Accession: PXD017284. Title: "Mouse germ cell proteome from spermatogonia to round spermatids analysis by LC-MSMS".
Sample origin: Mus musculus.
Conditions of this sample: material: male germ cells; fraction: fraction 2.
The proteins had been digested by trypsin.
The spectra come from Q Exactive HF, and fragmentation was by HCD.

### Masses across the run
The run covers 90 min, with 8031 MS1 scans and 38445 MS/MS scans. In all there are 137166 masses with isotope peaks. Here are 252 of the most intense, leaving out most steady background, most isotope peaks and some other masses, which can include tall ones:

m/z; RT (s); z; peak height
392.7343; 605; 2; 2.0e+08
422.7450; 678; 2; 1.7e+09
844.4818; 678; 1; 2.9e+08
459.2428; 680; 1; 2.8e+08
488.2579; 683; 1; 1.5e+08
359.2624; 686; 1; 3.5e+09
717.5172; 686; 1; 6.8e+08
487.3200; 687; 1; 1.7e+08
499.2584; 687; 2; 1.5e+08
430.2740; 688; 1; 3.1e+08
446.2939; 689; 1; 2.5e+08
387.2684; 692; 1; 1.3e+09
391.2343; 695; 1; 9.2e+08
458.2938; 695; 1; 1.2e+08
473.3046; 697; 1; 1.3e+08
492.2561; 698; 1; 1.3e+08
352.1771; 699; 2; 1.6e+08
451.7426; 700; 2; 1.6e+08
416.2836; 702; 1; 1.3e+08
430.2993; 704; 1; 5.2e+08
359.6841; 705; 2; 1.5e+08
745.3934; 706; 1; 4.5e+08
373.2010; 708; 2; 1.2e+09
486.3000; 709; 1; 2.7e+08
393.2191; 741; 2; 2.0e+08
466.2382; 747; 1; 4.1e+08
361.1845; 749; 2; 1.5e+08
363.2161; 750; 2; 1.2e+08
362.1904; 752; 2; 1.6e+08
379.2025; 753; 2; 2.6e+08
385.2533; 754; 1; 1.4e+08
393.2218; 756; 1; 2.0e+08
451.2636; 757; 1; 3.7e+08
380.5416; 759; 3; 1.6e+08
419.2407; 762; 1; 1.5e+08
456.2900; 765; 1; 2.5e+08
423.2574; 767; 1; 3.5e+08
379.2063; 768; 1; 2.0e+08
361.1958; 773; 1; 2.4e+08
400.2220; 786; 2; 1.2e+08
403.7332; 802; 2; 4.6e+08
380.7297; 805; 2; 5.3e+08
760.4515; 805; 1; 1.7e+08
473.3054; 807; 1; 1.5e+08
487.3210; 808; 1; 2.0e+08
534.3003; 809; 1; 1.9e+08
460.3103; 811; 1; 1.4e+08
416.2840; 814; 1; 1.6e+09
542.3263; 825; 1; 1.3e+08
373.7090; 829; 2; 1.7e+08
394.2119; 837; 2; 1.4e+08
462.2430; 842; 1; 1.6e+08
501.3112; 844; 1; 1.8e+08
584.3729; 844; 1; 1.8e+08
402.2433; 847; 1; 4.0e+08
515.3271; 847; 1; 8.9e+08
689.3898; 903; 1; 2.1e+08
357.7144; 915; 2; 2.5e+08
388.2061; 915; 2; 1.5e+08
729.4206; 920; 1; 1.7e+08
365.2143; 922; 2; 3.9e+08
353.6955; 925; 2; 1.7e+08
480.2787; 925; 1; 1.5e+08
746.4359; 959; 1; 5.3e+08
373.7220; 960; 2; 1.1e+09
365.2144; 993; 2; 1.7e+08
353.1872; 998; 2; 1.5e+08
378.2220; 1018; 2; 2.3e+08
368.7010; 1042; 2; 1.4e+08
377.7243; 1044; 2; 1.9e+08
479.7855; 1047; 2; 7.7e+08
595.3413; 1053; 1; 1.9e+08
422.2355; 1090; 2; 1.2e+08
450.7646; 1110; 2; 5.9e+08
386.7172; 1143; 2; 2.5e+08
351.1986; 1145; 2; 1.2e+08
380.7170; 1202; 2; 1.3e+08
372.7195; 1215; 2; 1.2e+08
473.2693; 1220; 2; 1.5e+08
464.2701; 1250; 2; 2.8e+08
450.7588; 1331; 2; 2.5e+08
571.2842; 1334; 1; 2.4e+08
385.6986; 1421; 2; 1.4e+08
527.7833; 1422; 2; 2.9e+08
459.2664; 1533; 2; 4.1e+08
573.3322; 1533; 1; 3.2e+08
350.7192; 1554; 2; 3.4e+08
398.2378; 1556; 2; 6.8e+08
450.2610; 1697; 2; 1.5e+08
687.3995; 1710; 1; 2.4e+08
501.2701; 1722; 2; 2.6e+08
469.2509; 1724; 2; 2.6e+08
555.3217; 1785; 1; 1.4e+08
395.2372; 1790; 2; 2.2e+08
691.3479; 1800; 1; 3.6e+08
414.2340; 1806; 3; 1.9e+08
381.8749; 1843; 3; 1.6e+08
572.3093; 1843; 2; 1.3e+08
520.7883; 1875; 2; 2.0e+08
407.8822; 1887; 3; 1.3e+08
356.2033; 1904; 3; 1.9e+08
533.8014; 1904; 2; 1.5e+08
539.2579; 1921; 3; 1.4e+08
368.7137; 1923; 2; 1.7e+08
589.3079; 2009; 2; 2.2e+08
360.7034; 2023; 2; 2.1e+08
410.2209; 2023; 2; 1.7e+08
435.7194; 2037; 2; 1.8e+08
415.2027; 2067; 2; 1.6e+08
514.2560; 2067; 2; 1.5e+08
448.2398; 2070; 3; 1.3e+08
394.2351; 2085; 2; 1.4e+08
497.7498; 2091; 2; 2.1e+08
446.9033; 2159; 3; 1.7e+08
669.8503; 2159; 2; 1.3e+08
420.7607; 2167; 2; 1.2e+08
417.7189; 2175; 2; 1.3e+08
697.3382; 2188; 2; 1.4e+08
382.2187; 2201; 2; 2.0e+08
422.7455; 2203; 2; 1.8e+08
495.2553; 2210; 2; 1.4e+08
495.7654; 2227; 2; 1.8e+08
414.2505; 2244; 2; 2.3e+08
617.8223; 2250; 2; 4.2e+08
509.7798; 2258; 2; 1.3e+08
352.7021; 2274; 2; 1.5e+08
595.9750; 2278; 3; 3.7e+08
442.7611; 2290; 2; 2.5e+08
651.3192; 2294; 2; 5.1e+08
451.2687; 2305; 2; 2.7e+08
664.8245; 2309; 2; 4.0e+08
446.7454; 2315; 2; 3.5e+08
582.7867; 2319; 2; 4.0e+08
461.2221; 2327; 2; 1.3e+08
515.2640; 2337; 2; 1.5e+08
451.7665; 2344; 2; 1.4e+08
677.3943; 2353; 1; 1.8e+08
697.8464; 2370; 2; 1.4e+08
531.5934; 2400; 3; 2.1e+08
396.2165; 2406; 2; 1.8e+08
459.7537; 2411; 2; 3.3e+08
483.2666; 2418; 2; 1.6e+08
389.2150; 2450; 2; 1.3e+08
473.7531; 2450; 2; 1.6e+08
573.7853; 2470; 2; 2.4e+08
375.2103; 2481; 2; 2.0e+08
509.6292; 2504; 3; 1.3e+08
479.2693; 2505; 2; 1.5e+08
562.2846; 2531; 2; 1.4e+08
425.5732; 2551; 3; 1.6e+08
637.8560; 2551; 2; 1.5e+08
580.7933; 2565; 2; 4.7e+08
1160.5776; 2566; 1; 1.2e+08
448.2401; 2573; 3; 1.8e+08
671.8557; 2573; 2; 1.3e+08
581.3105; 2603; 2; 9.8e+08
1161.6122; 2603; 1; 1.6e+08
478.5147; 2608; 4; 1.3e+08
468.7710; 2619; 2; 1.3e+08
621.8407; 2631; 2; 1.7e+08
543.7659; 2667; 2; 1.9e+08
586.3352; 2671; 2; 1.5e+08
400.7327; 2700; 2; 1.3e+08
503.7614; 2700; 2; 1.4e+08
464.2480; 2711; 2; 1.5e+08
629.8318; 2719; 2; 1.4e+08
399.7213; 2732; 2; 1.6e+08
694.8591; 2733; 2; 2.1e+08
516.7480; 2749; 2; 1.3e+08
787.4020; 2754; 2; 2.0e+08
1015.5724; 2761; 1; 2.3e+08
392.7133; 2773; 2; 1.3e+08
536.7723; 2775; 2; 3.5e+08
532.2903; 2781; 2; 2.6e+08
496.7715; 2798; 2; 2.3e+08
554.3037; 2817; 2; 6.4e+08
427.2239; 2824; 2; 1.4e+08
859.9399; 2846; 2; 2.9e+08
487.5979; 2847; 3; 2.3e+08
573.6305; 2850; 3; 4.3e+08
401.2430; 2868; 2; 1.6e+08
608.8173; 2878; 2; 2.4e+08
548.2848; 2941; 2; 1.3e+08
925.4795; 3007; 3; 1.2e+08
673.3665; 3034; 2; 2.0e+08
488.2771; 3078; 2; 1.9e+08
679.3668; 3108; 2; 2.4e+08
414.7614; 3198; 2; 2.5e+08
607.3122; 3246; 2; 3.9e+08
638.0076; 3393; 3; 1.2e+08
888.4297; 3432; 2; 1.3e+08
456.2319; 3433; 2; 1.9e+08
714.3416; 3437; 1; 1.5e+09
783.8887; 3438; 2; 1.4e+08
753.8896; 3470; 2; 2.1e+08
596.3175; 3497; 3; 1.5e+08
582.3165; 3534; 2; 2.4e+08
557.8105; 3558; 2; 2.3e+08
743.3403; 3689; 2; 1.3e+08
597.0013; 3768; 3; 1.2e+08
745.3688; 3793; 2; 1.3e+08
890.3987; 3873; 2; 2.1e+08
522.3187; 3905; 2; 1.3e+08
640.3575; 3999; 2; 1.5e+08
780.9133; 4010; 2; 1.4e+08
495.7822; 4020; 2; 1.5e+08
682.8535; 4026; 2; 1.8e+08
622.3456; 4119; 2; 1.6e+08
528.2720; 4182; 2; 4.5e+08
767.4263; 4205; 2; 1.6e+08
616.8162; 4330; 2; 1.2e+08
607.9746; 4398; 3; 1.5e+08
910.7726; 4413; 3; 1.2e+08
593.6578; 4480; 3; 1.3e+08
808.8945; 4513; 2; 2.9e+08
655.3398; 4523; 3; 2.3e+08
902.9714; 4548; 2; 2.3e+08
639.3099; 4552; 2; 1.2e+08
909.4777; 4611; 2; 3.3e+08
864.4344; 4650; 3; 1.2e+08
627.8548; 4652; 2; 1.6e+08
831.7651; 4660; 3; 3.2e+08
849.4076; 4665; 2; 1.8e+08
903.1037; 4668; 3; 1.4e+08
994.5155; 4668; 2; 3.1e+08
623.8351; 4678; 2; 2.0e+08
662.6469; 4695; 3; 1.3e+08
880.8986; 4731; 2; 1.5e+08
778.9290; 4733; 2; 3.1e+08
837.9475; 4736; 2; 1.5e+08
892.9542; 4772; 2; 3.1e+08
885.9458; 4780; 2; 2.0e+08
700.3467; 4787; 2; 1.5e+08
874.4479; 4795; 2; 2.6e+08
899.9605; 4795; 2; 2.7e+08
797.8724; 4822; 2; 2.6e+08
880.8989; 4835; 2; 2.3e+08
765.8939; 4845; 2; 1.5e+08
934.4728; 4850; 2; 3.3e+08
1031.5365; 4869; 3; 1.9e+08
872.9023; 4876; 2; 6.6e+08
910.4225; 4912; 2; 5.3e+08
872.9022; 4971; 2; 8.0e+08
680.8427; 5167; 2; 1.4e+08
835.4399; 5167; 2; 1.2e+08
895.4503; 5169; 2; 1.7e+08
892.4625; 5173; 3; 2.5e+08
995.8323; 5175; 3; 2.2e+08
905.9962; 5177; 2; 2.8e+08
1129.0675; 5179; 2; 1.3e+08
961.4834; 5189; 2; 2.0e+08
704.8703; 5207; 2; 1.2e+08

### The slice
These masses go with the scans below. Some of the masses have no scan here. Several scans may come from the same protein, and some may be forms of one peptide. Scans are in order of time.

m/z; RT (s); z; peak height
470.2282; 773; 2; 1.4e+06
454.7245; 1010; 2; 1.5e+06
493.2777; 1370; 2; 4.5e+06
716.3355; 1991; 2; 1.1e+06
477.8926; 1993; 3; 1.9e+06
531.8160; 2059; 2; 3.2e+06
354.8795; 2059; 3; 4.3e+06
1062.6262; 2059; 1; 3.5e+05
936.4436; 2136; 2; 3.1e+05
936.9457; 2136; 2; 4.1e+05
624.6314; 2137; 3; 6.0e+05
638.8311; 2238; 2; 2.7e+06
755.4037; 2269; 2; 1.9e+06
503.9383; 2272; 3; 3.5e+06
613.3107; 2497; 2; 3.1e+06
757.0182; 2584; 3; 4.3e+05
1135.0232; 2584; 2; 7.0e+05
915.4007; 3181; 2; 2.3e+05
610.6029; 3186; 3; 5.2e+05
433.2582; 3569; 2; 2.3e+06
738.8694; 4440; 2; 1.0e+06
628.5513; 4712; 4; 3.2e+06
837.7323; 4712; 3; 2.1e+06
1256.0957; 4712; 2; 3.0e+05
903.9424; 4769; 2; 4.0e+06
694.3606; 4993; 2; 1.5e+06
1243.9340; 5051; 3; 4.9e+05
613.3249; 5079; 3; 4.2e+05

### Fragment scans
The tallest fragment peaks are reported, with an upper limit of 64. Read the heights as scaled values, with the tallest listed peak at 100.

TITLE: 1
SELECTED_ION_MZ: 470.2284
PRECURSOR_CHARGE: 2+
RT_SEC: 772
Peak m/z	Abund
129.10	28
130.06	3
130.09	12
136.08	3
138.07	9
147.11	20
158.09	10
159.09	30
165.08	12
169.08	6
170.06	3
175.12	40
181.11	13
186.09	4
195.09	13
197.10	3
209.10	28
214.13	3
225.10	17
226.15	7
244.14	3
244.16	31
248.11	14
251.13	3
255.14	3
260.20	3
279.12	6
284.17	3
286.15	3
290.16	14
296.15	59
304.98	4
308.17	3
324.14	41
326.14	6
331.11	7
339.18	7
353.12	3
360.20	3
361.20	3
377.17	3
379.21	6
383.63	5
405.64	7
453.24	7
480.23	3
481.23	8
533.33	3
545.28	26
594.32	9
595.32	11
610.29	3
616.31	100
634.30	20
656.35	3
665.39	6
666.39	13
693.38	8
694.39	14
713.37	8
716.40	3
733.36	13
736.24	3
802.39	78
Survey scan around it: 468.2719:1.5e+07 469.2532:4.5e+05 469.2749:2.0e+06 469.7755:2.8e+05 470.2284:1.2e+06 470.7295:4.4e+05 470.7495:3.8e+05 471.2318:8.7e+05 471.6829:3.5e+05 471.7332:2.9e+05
Candidate sequences:
1. HWAGQGQR (confidence 99%)
Ion assignments: y1-NH3 at 158.09; immonium W at 159.09; y1 at 175.12; int GQ at 186.09; y2-NH3 at 286.15; a2 at 296.15; b2 at 324.14; y3 at 360.20; b3-H2O at 377.17; y5 at 545.28; y6 at 616.31; y7 at 802.39

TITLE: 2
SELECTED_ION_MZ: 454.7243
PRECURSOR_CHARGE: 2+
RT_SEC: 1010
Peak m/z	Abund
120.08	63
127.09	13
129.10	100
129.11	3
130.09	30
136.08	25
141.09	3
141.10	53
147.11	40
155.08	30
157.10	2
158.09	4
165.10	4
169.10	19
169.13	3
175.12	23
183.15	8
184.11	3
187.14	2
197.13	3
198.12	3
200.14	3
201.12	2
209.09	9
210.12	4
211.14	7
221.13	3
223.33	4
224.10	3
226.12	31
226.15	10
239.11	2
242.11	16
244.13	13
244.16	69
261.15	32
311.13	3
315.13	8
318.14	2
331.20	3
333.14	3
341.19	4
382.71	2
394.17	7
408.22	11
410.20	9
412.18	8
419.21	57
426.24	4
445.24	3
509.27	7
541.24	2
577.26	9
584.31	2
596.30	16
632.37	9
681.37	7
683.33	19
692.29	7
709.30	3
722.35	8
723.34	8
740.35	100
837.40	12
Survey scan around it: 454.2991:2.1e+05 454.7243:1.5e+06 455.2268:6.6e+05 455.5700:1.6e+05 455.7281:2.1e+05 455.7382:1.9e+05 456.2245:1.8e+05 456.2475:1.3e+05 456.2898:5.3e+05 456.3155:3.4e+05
Candidate sequences:
1. APGSSTFNK (confidence 99%)
Ion assignments: immonium F at 120.08; int PG-CO at 127.09; y1-H2O at 129.10; y1-NH3 at 130.09; a2 at 141.10; y1 at 147.11; int PG at 155.08; b2 at 169.10; a3 at 198.12; int PGS-H2O at 224.10; b3 at 226.12; int PGS at 242.11; y2-NH3 at 244.13; y2 at 261.15; int GSST at 333.14; y3 at 408.22; y8-H2O^2 at 410.20; y8^2 at 419.21; y4 at 509.27; y5 at 596.30; y6 at 683.33; y7-H2O at 722.35; y7 at 740.35; y8 at 837.40

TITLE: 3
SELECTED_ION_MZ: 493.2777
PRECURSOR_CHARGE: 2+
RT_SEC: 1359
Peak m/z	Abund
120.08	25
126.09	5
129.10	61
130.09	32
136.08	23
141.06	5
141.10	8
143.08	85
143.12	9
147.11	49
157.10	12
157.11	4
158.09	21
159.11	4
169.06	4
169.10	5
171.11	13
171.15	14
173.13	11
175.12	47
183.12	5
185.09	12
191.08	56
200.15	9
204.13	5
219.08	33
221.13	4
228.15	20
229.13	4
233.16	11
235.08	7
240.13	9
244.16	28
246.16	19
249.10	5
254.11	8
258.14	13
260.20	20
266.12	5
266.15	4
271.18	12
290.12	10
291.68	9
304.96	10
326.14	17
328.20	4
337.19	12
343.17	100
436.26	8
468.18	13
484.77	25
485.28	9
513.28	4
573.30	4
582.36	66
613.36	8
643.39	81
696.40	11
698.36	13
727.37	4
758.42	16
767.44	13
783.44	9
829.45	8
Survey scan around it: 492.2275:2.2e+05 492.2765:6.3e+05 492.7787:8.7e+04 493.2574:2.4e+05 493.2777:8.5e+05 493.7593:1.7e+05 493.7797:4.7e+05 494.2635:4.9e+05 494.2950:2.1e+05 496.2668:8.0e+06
Candidate sequences:
1. REGQVQLR (confidence 40%)
2. RPAAATATAR (confidence 20%)
More than one peptide fits the precursor and some of the fragments.
Ion assignments for the leading candidate: y1-H2O at 157.11; y1-NH3 at 158.09; y1 at 175.12; b3-NH3 at 326.14; b3 at 343.17; precursor-NH3^2 at 484.77; y5 at 643.39; b6 at 698.36; y7 at 829.45
Further peaks fit a co-eluting peptide: SMANPPAAVK, charge 2, m/z 493.26; its peaks: y1 at 147.11; b2 at 219.08; b3 at 290.12; y6 at 582.36; y7 at 696.40; y8 at 767.44

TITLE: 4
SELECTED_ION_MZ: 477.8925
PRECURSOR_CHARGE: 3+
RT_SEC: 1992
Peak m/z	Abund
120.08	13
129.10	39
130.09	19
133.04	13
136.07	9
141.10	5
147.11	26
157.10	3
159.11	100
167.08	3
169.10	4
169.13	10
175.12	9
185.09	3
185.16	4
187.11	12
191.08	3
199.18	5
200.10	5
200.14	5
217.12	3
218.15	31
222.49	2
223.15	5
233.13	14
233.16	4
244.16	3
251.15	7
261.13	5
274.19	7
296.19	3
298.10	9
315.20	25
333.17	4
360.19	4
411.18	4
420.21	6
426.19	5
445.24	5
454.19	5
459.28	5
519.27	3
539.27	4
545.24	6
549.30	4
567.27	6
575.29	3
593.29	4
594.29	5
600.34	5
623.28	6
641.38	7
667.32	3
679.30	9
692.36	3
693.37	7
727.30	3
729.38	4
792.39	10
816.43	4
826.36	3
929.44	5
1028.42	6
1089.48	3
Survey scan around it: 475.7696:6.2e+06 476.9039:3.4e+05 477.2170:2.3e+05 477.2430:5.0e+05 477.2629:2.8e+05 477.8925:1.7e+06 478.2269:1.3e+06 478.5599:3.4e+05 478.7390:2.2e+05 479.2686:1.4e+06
Candidate sequences:
1. SVGVC[Carbamidomethyl]HLC[Carbamidomethyl]VSDAK (confidence 99%)
Ion assignments: y1-H2O at 129.10; y1-NH3 at 130.09; immonium C(cam) at 133.04; y1 at 147.11; int VG at 157.10; a2 at 159.11; b2-H2O at 169.10; b2 at 187.11; y2-H2O at 200.14; y2 at 218.15; int HL-CO at 223.15; int HL at 251.15; int C[Carbamidomethyl]H at 298.10; y3 at 333.17; int C[Carbamidomethyl]HL at 411.18; y4 at 420.21; int GVC[Carbamidomethyl]H at 454.19; y5 at 519.27; y9^2 at 545.24; y11^2 at 623.28; y6 at 679.30; y7 at 792.39; y8 at 929.44; y9 at 1089.48

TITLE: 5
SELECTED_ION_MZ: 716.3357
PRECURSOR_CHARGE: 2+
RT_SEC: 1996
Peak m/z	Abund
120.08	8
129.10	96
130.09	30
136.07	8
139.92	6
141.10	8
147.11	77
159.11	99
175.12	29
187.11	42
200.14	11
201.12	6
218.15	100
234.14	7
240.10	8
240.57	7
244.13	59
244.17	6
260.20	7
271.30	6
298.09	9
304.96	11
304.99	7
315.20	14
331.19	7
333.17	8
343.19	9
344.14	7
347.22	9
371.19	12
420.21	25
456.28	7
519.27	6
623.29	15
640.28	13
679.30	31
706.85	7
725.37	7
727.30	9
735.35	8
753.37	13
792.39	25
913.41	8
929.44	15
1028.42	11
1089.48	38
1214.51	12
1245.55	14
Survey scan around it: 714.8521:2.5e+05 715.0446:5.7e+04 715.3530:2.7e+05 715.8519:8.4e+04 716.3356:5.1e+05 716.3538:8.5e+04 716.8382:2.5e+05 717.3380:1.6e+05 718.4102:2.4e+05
Same neutral mass as scan 4, in a different charge state and at about the same time. The peaks in common include that scan's y3, y4, y5, y6, y7, y8, y9 and y11^2.
Candidate sequences:
1. SVGVC[Carbamidomethyl]HLC[Carbamidomethyl]VSDAK (confidence 99%)
Ion assignments: y1-H2O at 129.10; y1-NH3 at 130.09; y1 at 147.11; a2 at 159.11; b2 at 187.11; y2-H2O at 200.14; y2-NH3 at 201.12; y2 at 218.15; b3 at 244.13; int C[Carbamidomethyl]H at 298.09; a4 at 315.20; y3 at 333.17; b4 at 343.19; y4 at 420.21; y5 at 519.27; y11^2 at 623.29; b6 at 640.28; y6 at 679.30; a7 at 725.37; b7-H2O at 735.35; b7 at 753.37; y7 at 792.39; y8 at 929.44; y9 at 1089.48; b11 at 1214.51

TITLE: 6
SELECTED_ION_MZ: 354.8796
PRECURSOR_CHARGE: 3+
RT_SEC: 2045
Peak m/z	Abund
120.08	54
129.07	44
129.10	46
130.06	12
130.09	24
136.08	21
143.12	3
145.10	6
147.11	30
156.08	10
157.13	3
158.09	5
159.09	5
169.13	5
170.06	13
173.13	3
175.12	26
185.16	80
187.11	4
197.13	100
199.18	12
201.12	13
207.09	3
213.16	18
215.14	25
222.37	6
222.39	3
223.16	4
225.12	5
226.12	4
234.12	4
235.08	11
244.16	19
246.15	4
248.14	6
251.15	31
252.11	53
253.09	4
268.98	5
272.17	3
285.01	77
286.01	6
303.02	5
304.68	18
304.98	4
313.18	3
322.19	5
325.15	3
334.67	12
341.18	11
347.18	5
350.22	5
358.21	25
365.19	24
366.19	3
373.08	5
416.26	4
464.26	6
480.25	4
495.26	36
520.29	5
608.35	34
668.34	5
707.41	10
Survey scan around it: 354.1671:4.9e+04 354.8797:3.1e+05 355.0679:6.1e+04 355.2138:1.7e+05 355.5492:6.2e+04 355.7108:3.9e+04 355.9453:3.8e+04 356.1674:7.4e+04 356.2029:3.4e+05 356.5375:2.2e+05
Candidate sequences:
1. EIIVLHNPK (confidence 99%)
Ion assignments: y1-H2O at 129.10; y1-NH3 at 130.09; y1 at 147.11; a2 at 215.14; b2-H2O at 225.12; y2 at 244.16; y4^2 at 248.14; y5^2 at 304.68; y3-NH3 at 341.18; int VLH at 350.22; y3 at 358.21; int LHN at 365.19; int VLHN at 464.26; y4 at 495.26; y5 at 608.35; y6 at 707.41

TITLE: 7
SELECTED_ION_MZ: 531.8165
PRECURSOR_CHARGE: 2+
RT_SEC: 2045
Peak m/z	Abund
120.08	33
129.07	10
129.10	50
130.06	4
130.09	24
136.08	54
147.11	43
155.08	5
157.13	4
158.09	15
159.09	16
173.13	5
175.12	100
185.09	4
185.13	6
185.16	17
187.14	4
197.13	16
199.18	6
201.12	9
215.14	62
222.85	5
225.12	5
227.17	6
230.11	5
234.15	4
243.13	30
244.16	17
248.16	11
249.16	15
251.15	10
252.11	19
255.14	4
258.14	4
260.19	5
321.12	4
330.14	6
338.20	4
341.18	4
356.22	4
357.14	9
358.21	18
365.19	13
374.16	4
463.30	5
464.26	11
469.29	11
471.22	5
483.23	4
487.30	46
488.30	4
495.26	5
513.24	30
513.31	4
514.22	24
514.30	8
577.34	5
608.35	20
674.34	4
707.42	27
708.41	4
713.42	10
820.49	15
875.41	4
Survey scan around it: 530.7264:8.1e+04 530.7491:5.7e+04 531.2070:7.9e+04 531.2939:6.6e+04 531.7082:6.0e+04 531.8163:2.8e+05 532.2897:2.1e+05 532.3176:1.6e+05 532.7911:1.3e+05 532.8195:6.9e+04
The same neutral mass as scan 6, in a different charge state and at about the same time. The peaks in common include scan 6's y1, y2, y3, y4, y5 and y6.
Candidate sequences:
1. EIIVLHNPK (confidence 99%)
Ion assignments: y1-H2O at 129.10; y1-NH3 at 130.09; y1 at 147.11; a2 at 215.14; b2-H2O at 225.12; b2 at 243.13; y2 at 244.16; b3-H2O at 338.20; y3-NH3 at 341.18; b3 at 356.22; y3 at 358.21; int LHN at 365.19; int IVLH at 463.30; int VLHN at 464.26; y4 at 495.26; y5 at 608.35; y6 at 707.42; y7 at 820.49

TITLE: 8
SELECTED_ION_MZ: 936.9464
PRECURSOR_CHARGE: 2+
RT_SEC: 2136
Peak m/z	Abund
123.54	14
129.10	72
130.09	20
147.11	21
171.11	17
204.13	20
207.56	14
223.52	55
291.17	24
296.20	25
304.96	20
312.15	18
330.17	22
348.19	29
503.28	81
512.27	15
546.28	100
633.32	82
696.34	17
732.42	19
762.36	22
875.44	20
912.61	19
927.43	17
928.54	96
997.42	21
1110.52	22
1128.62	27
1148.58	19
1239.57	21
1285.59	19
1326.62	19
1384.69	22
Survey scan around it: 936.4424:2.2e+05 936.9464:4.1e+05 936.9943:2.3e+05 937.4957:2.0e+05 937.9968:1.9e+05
Candidate sequences:
1. GLNSSQHC[Carbamidomethyl]LLESPTGSGK isolated at M+1 (confidence 99%)
Ion assignments: y1-H2O at 129.10; y1-NH3 at 130.09; y1 at 147.11; b2 at 171.11; y2 at 204.13; y3 at 291.17; y4 at 348.19; y6 at 546.28; y7 at 633.32; y8 at 762.36; y9 at 875.44; precursor-H2O^2 at 927.43; b10 at 1110.52; b11 at 1239.57; y12 at 1285.59; b12 at 1326.62

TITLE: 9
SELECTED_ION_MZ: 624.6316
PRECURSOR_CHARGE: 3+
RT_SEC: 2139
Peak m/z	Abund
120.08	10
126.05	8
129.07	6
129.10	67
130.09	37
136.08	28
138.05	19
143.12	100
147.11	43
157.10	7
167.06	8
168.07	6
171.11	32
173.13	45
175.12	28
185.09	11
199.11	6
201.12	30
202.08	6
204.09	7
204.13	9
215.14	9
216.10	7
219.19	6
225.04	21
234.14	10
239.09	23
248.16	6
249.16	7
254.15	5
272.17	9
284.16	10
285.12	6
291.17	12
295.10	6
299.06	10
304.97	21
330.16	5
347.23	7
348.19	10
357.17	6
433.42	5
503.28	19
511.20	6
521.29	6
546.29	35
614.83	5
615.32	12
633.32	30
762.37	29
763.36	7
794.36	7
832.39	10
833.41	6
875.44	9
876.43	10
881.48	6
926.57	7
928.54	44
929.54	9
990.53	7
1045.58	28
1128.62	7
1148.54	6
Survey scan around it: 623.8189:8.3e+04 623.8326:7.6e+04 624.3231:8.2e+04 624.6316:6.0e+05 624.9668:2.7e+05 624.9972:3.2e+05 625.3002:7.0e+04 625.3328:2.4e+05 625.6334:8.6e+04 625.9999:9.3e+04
Candidate sequences:
1. GLNSSQHC[Carbamidomethyl]LLESPTGSGK (confidence 99%)
Ion assignments: y1-H2O at 129.10; y1-NH3 at 130.09; a2 at 143.12; y1 at 147.11; b2 at 171.11; int GSG at 202.08; y2 at 204.13; y3 at 291.17; int LES at 330.16; y4 at 348.19; y6 at 546.29; y7 at 633.32; y8 at 762.37; y15^2 at 794.36; y9 at 875.44

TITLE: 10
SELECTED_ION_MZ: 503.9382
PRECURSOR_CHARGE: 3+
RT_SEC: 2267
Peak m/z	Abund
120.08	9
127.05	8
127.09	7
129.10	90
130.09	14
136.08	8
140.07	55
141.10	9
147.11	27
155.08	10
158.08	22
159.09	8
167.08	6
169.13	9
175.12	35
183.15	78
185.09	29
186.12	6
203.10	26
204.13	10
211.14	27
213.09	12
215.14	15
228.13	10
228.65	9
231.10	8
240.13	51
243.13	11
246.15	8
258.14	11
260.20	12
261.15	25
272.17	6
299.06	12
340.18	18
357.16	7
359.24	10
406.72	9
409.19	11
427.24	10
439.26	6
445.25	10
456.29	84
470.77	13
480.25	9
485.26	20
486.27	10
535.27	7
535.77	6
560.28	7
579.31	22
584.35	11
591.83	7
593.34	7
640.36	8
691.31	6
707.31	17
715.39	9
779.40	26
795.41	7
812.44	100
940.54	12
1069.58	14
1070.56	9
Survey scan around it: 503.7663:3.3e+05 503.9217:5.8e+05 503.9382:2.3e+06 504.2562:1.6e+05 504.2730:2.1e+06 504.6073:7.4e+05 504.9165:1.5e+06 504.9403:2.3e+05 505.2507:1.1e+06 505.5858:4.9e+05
Candidate sequences:
1. ETPIEKPMQPLAR (confidence 99%)
Ion assignments: y1 at 175.12; a2 at 203.10; b2-H2O at 213.09; y4^2 at 228.65; b2 at 231.10; y2 at 246.15; int PIE at 340.18; int PMQ at 357.16; y3 at 359.24; y7^2 at 406.72; y11^3 at 427.24; y4-NH3 at 439.26; y4 at 456.29; y8^2 at 470.77; y5 at 584.35; y10^2 at 591.83; y11^2 at 640.36; y6 at 715.39; b7 at 795.41; y7 at 812.44; y8 at 940.54; y9 at 1069.58

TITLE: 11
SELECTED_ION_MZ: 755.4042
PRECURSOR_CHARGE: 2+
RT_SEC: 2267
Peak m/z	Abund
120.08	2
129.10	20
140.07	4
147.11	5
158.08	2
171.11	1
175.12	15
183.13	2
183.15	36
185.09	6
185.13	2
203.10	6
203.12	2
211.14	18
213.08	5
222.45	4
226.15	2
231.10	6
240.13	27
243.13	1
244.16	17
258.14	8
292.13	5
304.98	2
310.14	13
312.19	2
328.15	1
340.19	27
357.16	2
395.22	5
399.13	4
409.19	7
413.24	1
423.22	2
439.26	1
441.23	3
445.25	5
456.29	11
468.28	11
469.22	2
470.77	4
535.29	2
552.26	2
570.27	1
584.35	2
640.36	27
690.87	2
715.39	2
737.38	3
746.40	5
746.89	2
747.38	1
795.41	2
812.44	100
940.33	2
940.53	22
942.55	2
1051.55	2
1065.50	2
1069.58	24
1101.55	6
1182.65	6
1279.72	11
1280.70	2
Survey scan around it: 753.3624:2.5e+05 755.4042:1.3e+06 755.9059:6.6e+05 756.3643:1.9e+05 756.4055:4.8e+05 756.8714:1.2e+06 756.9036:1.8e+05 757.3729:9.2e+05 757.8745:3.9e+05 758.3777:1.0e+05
The same neutral mass as scan 10, in a different charge state and at about the same time. Shared peaks include that scan's y4, y5, y6, y7, y8, y8^2, y9 and y11^2.
Candidate sequences:
1. ETPIEKPMQPLAR (confidence 99%)
Ion assignments: y1 at 175.12; int PI-CO at 183.15; int LA at 185.13; a2 at 203.10; int PI at 211.14; b2-H2O at 213.08; int KP at 226.15; b2 at 231.10; int EK-H2O at 240.13; int IE at 243.13; int EK at 258.14; b3-H2O at 310.14; int TPI at 312.19; b3 at 328.15; int PIE at 340.19; int PMQ at 357.16; a4 at 413.24; b4-H2O at 423.22; y4-NH3 at 439.26; b4 at 441.23; y4 at 456.29; int PIEK at 468.28; y8^2 at 470.77; y9^2 at 535.29; b5-H2O at 552.26; b5 at 570.27; y5 at 584.35; y11^2 at 640.36; y12^2 at 690.87; y6 at 715.39; precursor-H2O^2 at 746.40; precursor-NH3^2 at 746.89; b7 at 795.41; y7 at 812.44; y8 at 940.53; y9-H2O at 1051.55; y9 at 1069.58; y10 at 1182.65; y11 at 1279.72

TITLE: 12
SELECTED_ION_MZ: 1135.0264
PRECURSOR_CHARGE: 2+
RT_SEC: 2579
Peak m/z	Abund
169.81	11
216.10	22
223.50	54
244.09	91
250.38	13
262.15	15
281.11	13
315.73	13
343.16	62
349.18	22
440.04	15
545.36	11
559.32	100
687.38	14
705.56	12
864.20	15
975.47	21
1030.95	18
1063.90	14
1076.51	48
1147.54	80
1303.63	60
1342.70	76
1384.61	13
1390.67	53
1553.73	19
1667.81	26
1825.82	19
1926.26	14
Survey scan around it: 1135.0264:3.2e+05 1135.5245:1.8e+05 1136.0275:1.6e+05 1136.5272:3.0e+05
Candidate sequences:
1. NEVTGTNYSGVATC[Carbamidomethyl]QQPLSSR (confidence 99%)
Ion assignments: a2 at 216.10; b2 at 244.09; y2 at 262.15; b3 at 343.16; y3 at 349.18; y5 at 559.32; y6 at 687.38; y8 at 975.47; y9 at 1076.51; y10 at 1147.54; y12 at 1303.63; y13 at 1390.67; y14 at 1553.73; y17 at 1825.82

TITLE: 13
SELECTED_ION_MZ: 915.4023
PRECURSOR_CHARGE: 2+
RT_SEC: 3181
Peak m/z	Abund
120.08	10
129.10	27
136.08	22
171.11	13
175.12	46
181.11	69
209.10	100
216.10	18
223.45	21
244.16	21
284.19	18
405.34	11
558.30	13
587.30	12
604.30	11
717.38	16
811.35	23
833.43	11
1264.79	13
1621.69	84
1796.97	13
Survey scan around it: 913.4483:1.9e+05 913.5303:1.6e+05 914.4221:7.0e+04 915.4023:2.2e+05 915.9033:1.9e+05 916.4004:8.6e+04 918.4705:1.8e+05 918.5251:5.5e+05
Candidate sequences:
1. HAPMGTC[Carbamidomethyl]WGDISENVR (confidence 90%)
Ion assignments: y1 at 175.12; a2 at 181.11; b2 at 209.10; y5 at 604.30; y6 at 717.38; y14^2 at 811.35; y14 at 1621.69

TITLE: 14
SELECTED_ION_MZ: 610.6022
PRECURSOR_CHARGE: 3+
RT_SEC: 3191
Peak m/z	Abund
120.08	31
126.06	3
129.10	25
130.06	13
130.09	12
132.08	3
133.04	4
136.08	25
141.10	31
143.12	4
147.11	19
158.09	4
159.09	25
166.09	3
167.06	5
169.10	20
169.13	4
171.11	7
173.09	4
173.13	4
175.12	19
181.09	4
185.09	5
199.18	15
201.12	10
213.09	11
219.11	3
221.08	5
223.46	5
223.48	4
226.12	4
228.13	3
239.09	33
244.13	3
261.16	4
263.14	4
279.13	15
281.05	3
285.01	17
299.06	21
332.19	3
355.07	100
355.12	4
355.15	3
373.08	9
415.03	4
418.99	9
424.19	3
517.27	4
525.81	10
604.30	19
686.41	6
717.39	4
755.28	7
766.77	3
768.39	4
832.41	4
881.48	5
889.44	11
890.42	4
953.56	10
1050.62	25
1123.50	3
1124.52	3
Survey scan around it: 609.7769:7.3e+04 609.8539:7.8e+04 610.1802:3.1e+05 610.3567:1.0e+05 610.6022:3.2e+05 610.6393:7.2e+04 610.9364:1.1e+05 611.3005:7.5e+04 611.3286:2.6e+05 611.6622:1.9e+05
The same neutral mass as scan 13, at another charge and at about the same time. The peaks in common include scan 13's y1, y5 and y6.
Candidate sequences:
1. HAPMGTC[Carbamidomethyl]WGDISENVR (confidence 90%)
Ion assignments: immonium C(cam) at 133.04; y1-NH3 at 158.09; immonium W at 159.09; y1 at 175.12; y4 at 517.27; y5 at 604.30; y6 at 717.39; y7 at 832.41; y8 at 889.44

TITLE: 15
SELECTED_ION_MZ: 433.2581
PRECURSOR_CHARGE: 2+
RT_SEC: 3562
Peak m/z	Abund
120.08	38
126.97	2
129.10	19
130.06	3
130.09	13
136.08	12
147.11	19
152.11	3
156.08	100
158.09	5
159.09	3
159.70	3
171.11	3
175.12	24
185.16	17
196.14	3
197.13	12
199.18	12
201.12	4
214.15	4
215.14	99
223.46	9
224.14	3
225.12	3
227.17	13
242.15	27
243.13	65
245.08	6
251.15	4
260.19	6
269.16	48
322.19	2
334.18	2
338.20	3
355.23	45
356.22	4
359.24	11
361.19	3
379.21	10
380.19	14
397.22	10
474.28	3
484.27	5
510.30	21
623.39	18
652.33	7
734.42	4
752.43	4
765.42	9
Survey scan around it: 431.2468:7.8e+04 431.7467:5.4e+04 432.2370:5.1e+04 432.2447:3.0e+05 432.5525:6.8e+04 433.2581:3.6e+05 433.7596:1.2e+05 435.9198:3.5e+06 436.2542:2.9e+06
Candidate sequences:
1. KNIYSLK (confidence 45%)
2. KLNLYSK (confidence 5%)
More than one peptide fits the precursor and some of the fragments.
Ion assignments for the leading candidate: y1-H2O at 129.10; y1-NH3 at 130.09; immonium Y at 136.08; y1 at 147.11; b4-H2O^2 at 251.15; y2 at 260.19; b3 at 356.22; y4 at 510.30; y5 at 623.39

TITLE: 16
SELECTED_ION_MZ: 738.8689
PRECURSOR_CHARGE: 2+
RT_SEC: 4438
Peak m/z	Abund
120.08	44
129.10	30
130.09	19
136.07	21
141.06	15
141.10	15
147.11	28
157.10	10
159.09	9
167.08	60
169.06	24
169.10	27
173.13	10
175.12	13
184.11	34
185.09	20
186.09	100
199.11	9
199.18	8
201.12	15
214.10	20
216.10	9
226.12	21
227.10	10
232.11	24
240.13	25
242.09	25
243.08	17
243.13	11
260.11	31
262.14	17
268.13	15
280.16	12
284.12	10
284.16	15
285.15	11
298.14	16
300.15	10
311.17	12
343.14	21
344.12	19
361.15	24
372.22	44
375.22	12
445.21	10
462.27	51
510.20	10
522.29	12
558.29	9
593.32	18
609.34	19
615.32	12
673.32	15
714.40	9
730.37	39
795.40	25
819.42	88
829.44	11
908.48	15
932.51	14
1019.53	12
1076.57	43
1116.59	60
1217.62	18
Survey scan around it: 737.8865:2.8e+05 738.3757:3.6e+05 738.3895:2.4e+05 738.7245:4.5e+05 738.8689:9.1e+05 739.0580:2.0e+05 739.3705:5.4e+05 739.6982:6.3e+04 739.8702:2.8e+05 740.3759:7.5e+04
Candidate sequences:
1. QMTPSLPEAFLDK (confidence 99%)
Ion assignments: immonium F at 120.08; y1-H2O at 129.10; y1-NH3 at 130.09; y1 at 147.11; a2 at 232.11; b2-H2O at 242.09; b2-NH3 at 243.08; b2 at 260.11; y2 at 262.14; b3-H2O at 343.14; b3-NH3 at 344.12; b3 at 361.15; y3 at 375.22; int PEAF at 445.21; y4 at 522.29; int PEAFL at 558.29; y5 at 593.32; int PEAFLD at 673.32; y7 at 819.42; y8 at 932.51; y9 at 1019.53; y10 at 1116.59

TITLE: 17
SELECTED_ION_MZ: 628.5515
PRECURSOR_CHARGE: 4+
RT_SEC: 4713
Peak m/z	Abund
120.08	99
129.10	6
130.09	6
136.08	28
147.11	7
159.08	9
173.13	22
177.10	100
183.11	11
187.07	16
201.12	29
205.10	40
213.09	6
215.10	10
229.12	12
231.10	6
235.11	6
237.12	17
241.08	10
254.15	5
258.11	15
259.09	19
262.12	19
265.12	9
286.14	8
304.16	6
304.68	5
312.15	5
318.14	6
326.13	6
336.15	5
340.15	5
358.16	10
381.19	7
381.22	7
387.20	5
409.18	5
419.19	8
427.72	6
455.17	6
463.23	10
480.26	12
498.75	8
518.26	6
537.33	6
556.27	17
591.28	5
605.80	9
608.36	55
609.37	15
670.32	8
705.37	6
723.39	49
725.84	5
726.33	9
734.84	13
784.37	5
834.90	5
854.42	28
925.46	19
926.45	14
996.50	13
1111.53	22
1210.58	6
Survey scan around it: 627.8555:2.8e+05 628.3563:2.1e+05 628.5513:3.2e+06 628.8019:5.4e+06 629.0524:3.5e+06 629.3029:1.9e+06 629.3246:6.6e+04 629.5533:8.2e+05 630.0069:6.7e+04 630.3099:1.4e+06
Candidate sequences:
1. GFGFVTYATVEEVDAAMN[Deamidated]ARPHK (confidence 99%)
Ion assignments: immonium F at 120.08; y1-H2O at 129.10; y1-NH3 at 130.09; immonium Y at 136.08; y1 at 147.11; int DA-CO at 159.08; int VT-CO at 173.13; a2 at 177.10; int VT-H2O at 183.11; int DA at 187.07; int VT at 201.12; b2 at 205.10; int VD at 215.10; int VE at 229.12; int EE-CO at 231.10; int TY-CO at 237.12; int EE-H2O at 241.08; int DAA at 258.11; int EE at 259.09; b3 at 262.12; int TY at 265.12; int VDA at 286.14; int GFV at 304.16; y5^2 at 304.68; int TYA-H2O at 318.14; int TYA at 336.15; int VEE-H2O at 340.15; int VEE at 358.16; y3 at 381.22; y7^2 at 427.72; y8^2 at 463.23; y9^2 at 498.75; y10^2 at 556.27; b6-H2O at 591.28; y11^2 at 605.80; y5 at 608.36; y12^2 at 670.32; y6 at 723.39; y13-H2O^2 at 725.84; y13-NH3^2 at 726.33; y13^2 at 734.84; y14^2 at 784.37; y15^2 at 834.90; y7 at 854.42; y8 at 925.46; y9 at 996.50; y10 at 1111.53

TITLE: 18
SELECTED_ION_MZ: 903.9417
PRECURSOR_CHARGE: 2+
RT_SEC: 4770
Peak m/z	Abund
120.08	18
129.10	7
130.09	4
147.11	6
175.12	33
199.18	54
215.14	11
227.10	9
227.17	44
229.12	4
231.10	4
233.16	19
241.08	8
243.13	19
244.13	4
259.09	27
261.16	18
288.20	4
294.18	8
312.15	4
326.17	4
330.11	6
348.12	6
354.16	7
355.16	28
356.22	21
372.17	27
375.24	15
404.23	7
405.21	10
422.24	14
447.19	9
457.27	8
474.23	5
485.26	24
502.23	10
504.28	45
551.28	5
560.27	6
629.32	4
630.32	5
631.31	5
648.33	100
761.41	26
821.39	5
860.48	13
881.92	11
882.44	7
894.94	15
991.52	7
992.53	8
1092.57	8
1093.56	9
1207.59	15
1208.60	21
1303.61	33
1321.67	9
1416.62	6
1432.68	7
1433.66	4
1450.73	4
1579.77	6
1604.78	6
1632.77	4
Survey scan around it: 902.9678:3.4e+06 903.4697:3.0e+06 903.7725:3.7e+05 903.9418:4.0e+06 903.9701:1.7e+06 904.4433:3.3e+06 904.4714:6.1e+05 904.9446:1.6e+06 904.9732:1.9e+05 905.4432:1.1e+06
Candidate sequences:
1. LFIGGLSFETTDESLR + a sodium ion in place of a proton (+21.982 Da) (site open) (confidence 40%)
Ion assignments: immonium F at 120.08; y1 at 175.12; a2 at 233.16; b2 at 261.16; y2 at 288.20; y3 at 375.24; int GLSF at 405.21; y4 at 504.28; y7 at 821.39; precursor-H2O^2 at 894.94; b12 at 1303.61; y13-NH3 at 1416.62; b13 at 1432.68; y13 at 1433.66; a15 at 1604.78; b15 at 1632.77

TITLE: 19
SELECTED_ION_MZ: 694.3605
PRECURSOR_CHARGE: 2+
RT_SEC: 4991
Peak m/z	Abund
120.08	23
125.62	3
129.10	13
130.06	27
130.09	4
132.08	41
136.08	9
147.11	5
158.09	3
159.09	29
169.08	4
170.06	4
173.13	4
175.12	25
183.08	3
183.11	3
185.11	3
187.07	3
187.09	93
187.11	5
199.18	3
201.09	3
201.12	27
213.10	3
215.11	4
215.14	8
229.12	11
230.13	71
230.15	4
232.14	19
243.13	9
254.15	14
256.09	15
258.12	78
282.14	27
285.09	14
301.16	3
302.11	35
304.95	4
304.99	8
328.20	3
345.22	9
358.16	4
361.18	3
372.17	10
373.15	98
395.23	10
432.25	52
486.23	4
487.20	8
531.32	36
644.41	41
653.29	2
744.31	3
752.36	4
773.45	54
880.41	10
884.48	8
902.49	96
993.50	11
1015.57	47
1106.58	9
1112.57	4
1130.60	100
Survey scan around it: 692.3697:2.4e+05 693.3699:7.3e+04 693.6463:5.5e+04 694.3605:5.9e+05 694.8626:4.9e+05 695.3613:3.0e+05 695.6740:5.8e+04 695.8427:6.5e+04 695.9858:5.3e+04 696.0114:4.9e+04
Candidate sequences:
1. AWDIEELVSLGR (confidence 99%)
Ion assignments: y1-NH3 at 158.09; immonium W at 159.09; int SL-CO at 173.13; y1 at 175.12; int SL-H2O at 183.11; int VS at 187.11; int SL at 201.12; y2-NH3 at 215.11; int IE-CO at 215.14; int DI at 229.12; a2 at 230.13; y2 at 232.14; int IE at 243.13; b2 at 258.12; int WD at 302.11; y3-NH3 at 328.20; y3 at 345.22; int DIE at 358.16; int IEE at 372.17; b3 at 373.15; y4 at 432.25; b4 at 486.23; int DIEE at 487.20; y5 at 531.32; y6 at 644.41; y7 at 773.45; y8-H2O at 884.48; y8 at 902.49; y9 at 1015.57; y10 at 1130.60

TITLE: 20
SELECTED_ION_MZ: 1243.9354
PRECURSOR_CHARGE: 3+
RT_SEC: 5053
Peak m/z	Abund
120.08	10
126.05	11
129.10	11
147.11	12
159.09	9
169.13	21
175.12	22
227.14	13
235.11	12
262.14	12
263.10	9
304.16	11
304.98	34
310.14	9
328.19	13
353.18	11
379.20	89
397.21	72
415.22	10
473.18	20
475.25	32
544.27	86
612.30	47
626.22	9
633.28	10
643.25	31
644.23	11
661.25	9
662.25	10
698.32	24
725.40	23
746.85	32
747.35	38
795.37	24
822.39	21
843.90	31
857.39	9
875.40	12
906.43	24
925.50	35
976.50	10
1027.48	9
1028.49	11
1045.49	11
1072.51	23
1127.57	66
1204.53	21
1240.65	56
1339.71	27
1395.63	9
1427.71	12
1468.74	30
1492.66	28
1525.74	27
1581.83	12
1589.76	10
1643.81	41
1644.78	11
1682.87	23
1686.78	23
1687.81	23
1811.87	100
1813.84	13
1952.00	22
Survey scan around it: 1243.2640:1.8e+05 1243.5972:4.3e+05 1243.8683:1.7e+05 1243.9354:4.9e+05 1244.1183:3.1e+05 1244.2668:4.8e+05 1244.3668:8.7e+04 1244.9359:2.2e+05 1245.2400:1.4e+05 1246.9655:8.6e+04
Candidate sequences:
1. TSMGNTSPVGIGGEQEGSSPTATLEVLSDSLLHNVDK isolated at M+2 (confidence 80%)
2. TSMGNTSPVGIGGEQ[Deamidated]EGSSPTATLEVLSDSLLHNVDK isolated at M+1 (confidence 10%)
Either deamidation, or the instrument picked a heavier isotope.
Ion assignments for the leading candidate: y1-H2O at 129.10; y1 at 147.11; y2 at 262.14; int ATLE at 415.22; b5-H2O at 473.18; y4 at 475.25; y5 at 612.30; b7-H2O at 661.25; b7-NH3 at 662.25; y6 at 725.40; b9-H2O at 857.39; b9 at 875.40; y8 at 925.50; y18^2 at 976.50; b11-H2O at 1027.48; b11-NH3 at 1028.49; b11 at 1045.49; y10 at 1127.57; y11 at 1240.65; y12 at 1339.71; y13 at 1468.74; y14 at 1581.83; y15 at 1682.87; y36^2 at 1813.84; y18 at 1952.00

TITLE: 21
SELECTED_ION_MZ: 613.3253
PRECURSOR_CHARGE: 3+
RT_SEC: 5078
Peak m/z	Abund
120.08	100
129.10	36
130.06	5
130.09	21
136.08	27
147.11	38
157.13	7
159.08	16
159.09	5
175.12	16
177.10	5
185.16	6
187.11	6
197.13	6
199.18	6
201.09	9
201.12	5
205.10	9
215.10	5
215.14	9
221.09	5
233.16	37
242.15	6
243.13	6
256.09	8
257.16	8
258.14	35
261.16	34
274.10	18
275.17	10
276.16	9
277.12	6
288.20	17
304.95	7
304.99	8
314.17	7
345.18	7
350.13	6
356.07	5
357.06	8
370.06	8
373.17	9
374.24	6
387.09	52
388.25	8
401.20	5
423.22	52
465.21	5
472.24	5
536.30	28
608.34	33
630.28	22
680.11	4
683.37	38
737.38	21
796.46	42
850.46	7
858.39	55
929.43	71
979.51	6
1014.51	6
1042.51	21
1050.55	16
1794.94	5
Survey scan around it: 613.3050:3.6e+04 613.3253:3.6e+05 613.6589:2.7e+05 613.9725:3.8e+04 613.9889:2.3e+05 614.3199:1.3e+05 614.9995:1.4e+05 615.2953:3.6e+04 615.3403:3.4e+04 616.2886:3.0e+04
Candidate sequences:
1. SQREELDAILFIFEK (confidence 99%)
Ion assignments: immonium F at 120.08; y1-H2O at 129.10; y1-NH3 at 130.09; y1 at 147.11; int EL-CO at 215.14; int LF-CO at 233.16; int EL at 243.13; y2-H2O at 258.14; int LF at 261.16; y2 at 276.16; int FE at 277.12; int ILF at 374.24; y3 at 423.22; b8^2 at 465.21; y4 at 536.30; b5 at 630.28; y5 at 683.37; y6 at 796.46; b7 at 858.39; b8 at 929.43; a9 at 1014.51; b9 at 1042.51

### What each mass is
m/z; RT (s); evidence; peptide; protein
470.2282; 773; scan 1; HWAGQGQR; Sco2
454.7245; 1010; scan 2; APGSSTFNK; Brip1
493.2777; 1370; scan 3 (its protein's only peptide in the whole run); REGQVQLR (only a guess); Acsbg3, if the peptide is right (rests on one peptide)
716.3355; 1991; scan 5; SVGVC[Carbamidomethyl]HLC[Carbamidomethyl]VSDAK; Akap13
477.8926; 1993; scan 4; SVGVC[Carbamidomethyl]HLC[Carbamidomethyl]VSDAK; Akap13
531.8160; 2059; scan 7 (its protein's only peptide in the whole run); EIIVLHNPK; Ddhd2 (rests on one peptide)
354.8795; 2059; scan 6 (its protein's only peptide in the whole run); EIIVLHNPK; Ddhd2 (rests on one peptide)
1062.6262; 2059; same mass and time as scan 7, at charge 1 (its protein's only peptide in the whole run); EIIVLHNPK; Ddhd2 (rests on one peptide)
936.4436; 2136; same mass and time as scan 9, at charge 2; GLNSSQHC[Carbamidomethyl]LLESPTGSGK; Brip1
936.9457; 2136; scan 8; GLNSSQHC[Carbamidomethyl]LLESPTGSGK isolated at M+1; Brip1
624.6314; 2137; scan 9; GLNSSQHC[Carbamidomethyl]LLESPTGSGK; Brip1
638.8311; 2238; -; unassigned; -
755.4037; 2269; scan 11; ETPIEKPMQPLAR; Akap13
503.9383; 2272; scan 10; ETPIEKPMQPLAR; Akap13
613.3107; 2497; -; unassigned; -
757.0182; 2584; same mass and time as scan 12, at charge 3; NEVTGTNYSGVATC[Carbamidomethyl]QQPLSSR; Akap13
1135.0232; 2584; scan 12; NEVTGTNYSGVATC[Carbamidomethyl]QQPLSSR; Akap13
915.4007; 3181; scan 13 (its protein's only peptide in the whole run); HAPMGTC[Carbamidomethyl]WGDISENVR; Mbtd1 (rests on one peptide)
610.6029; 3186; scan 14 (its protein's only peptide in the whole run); HAPMGTC[Carbamidomethyl]WGDISENVR; Mbtd1 (rests on one peptide)
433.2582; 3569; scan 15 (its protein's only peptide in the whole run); KNIYSLK (only a guess); Abca15, if the peptide is right (rests on one peptide)
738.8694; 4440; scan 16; QMTPSLPEAFLDK; Akap13
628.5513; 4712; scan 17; GFGFVTYATVEEVDAAMN[Deamidated]ARPHK; Hnrnpa1
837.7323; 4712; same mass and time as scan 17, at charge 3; GFGFVTYATVEEVDAAMN[Deamidated]ARPHK; Hnrnpa1
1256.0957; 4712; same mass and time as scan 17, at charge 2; GFGFVTYATVEEVDAAMN[Deamidated]ARPHK; Hnrnpa1
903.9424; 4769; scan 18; LFIGGLSFETTDESLR plus a sodium ion in place of a proton (+21.982 Da), site not determined (only a guess); Hnrnpa1, if the peptide is right
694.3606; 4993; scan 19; AWDIEELVSLGR; Brip1
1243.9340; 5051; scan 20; TSMGNTSPVGIGGEQEGSSPTATLEVLSDSLLHNVDK isolated at M+2 (uncertain); Akap13
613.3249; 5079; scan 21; SQREELDAILFIFEK; Ralgapa1

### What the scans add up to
- Scans 2, 8, 9 and 19: 3 peptides of Fanconi anemia group J protein homolog (Brip1, Q5SXJ3). These scans cover residues 35-52, 337-348 and 1034-1042 of its 1174 residues.
- Scans 4, 5, 10, 11, 12, 16 and 20: 5 peptides of A-kinase anchor protein 13 (Akap13, E9Q394). These scans cover residues 421-441, 722-734, 850-886, 1106-1118 and 1155-1167 of its 2776 residues.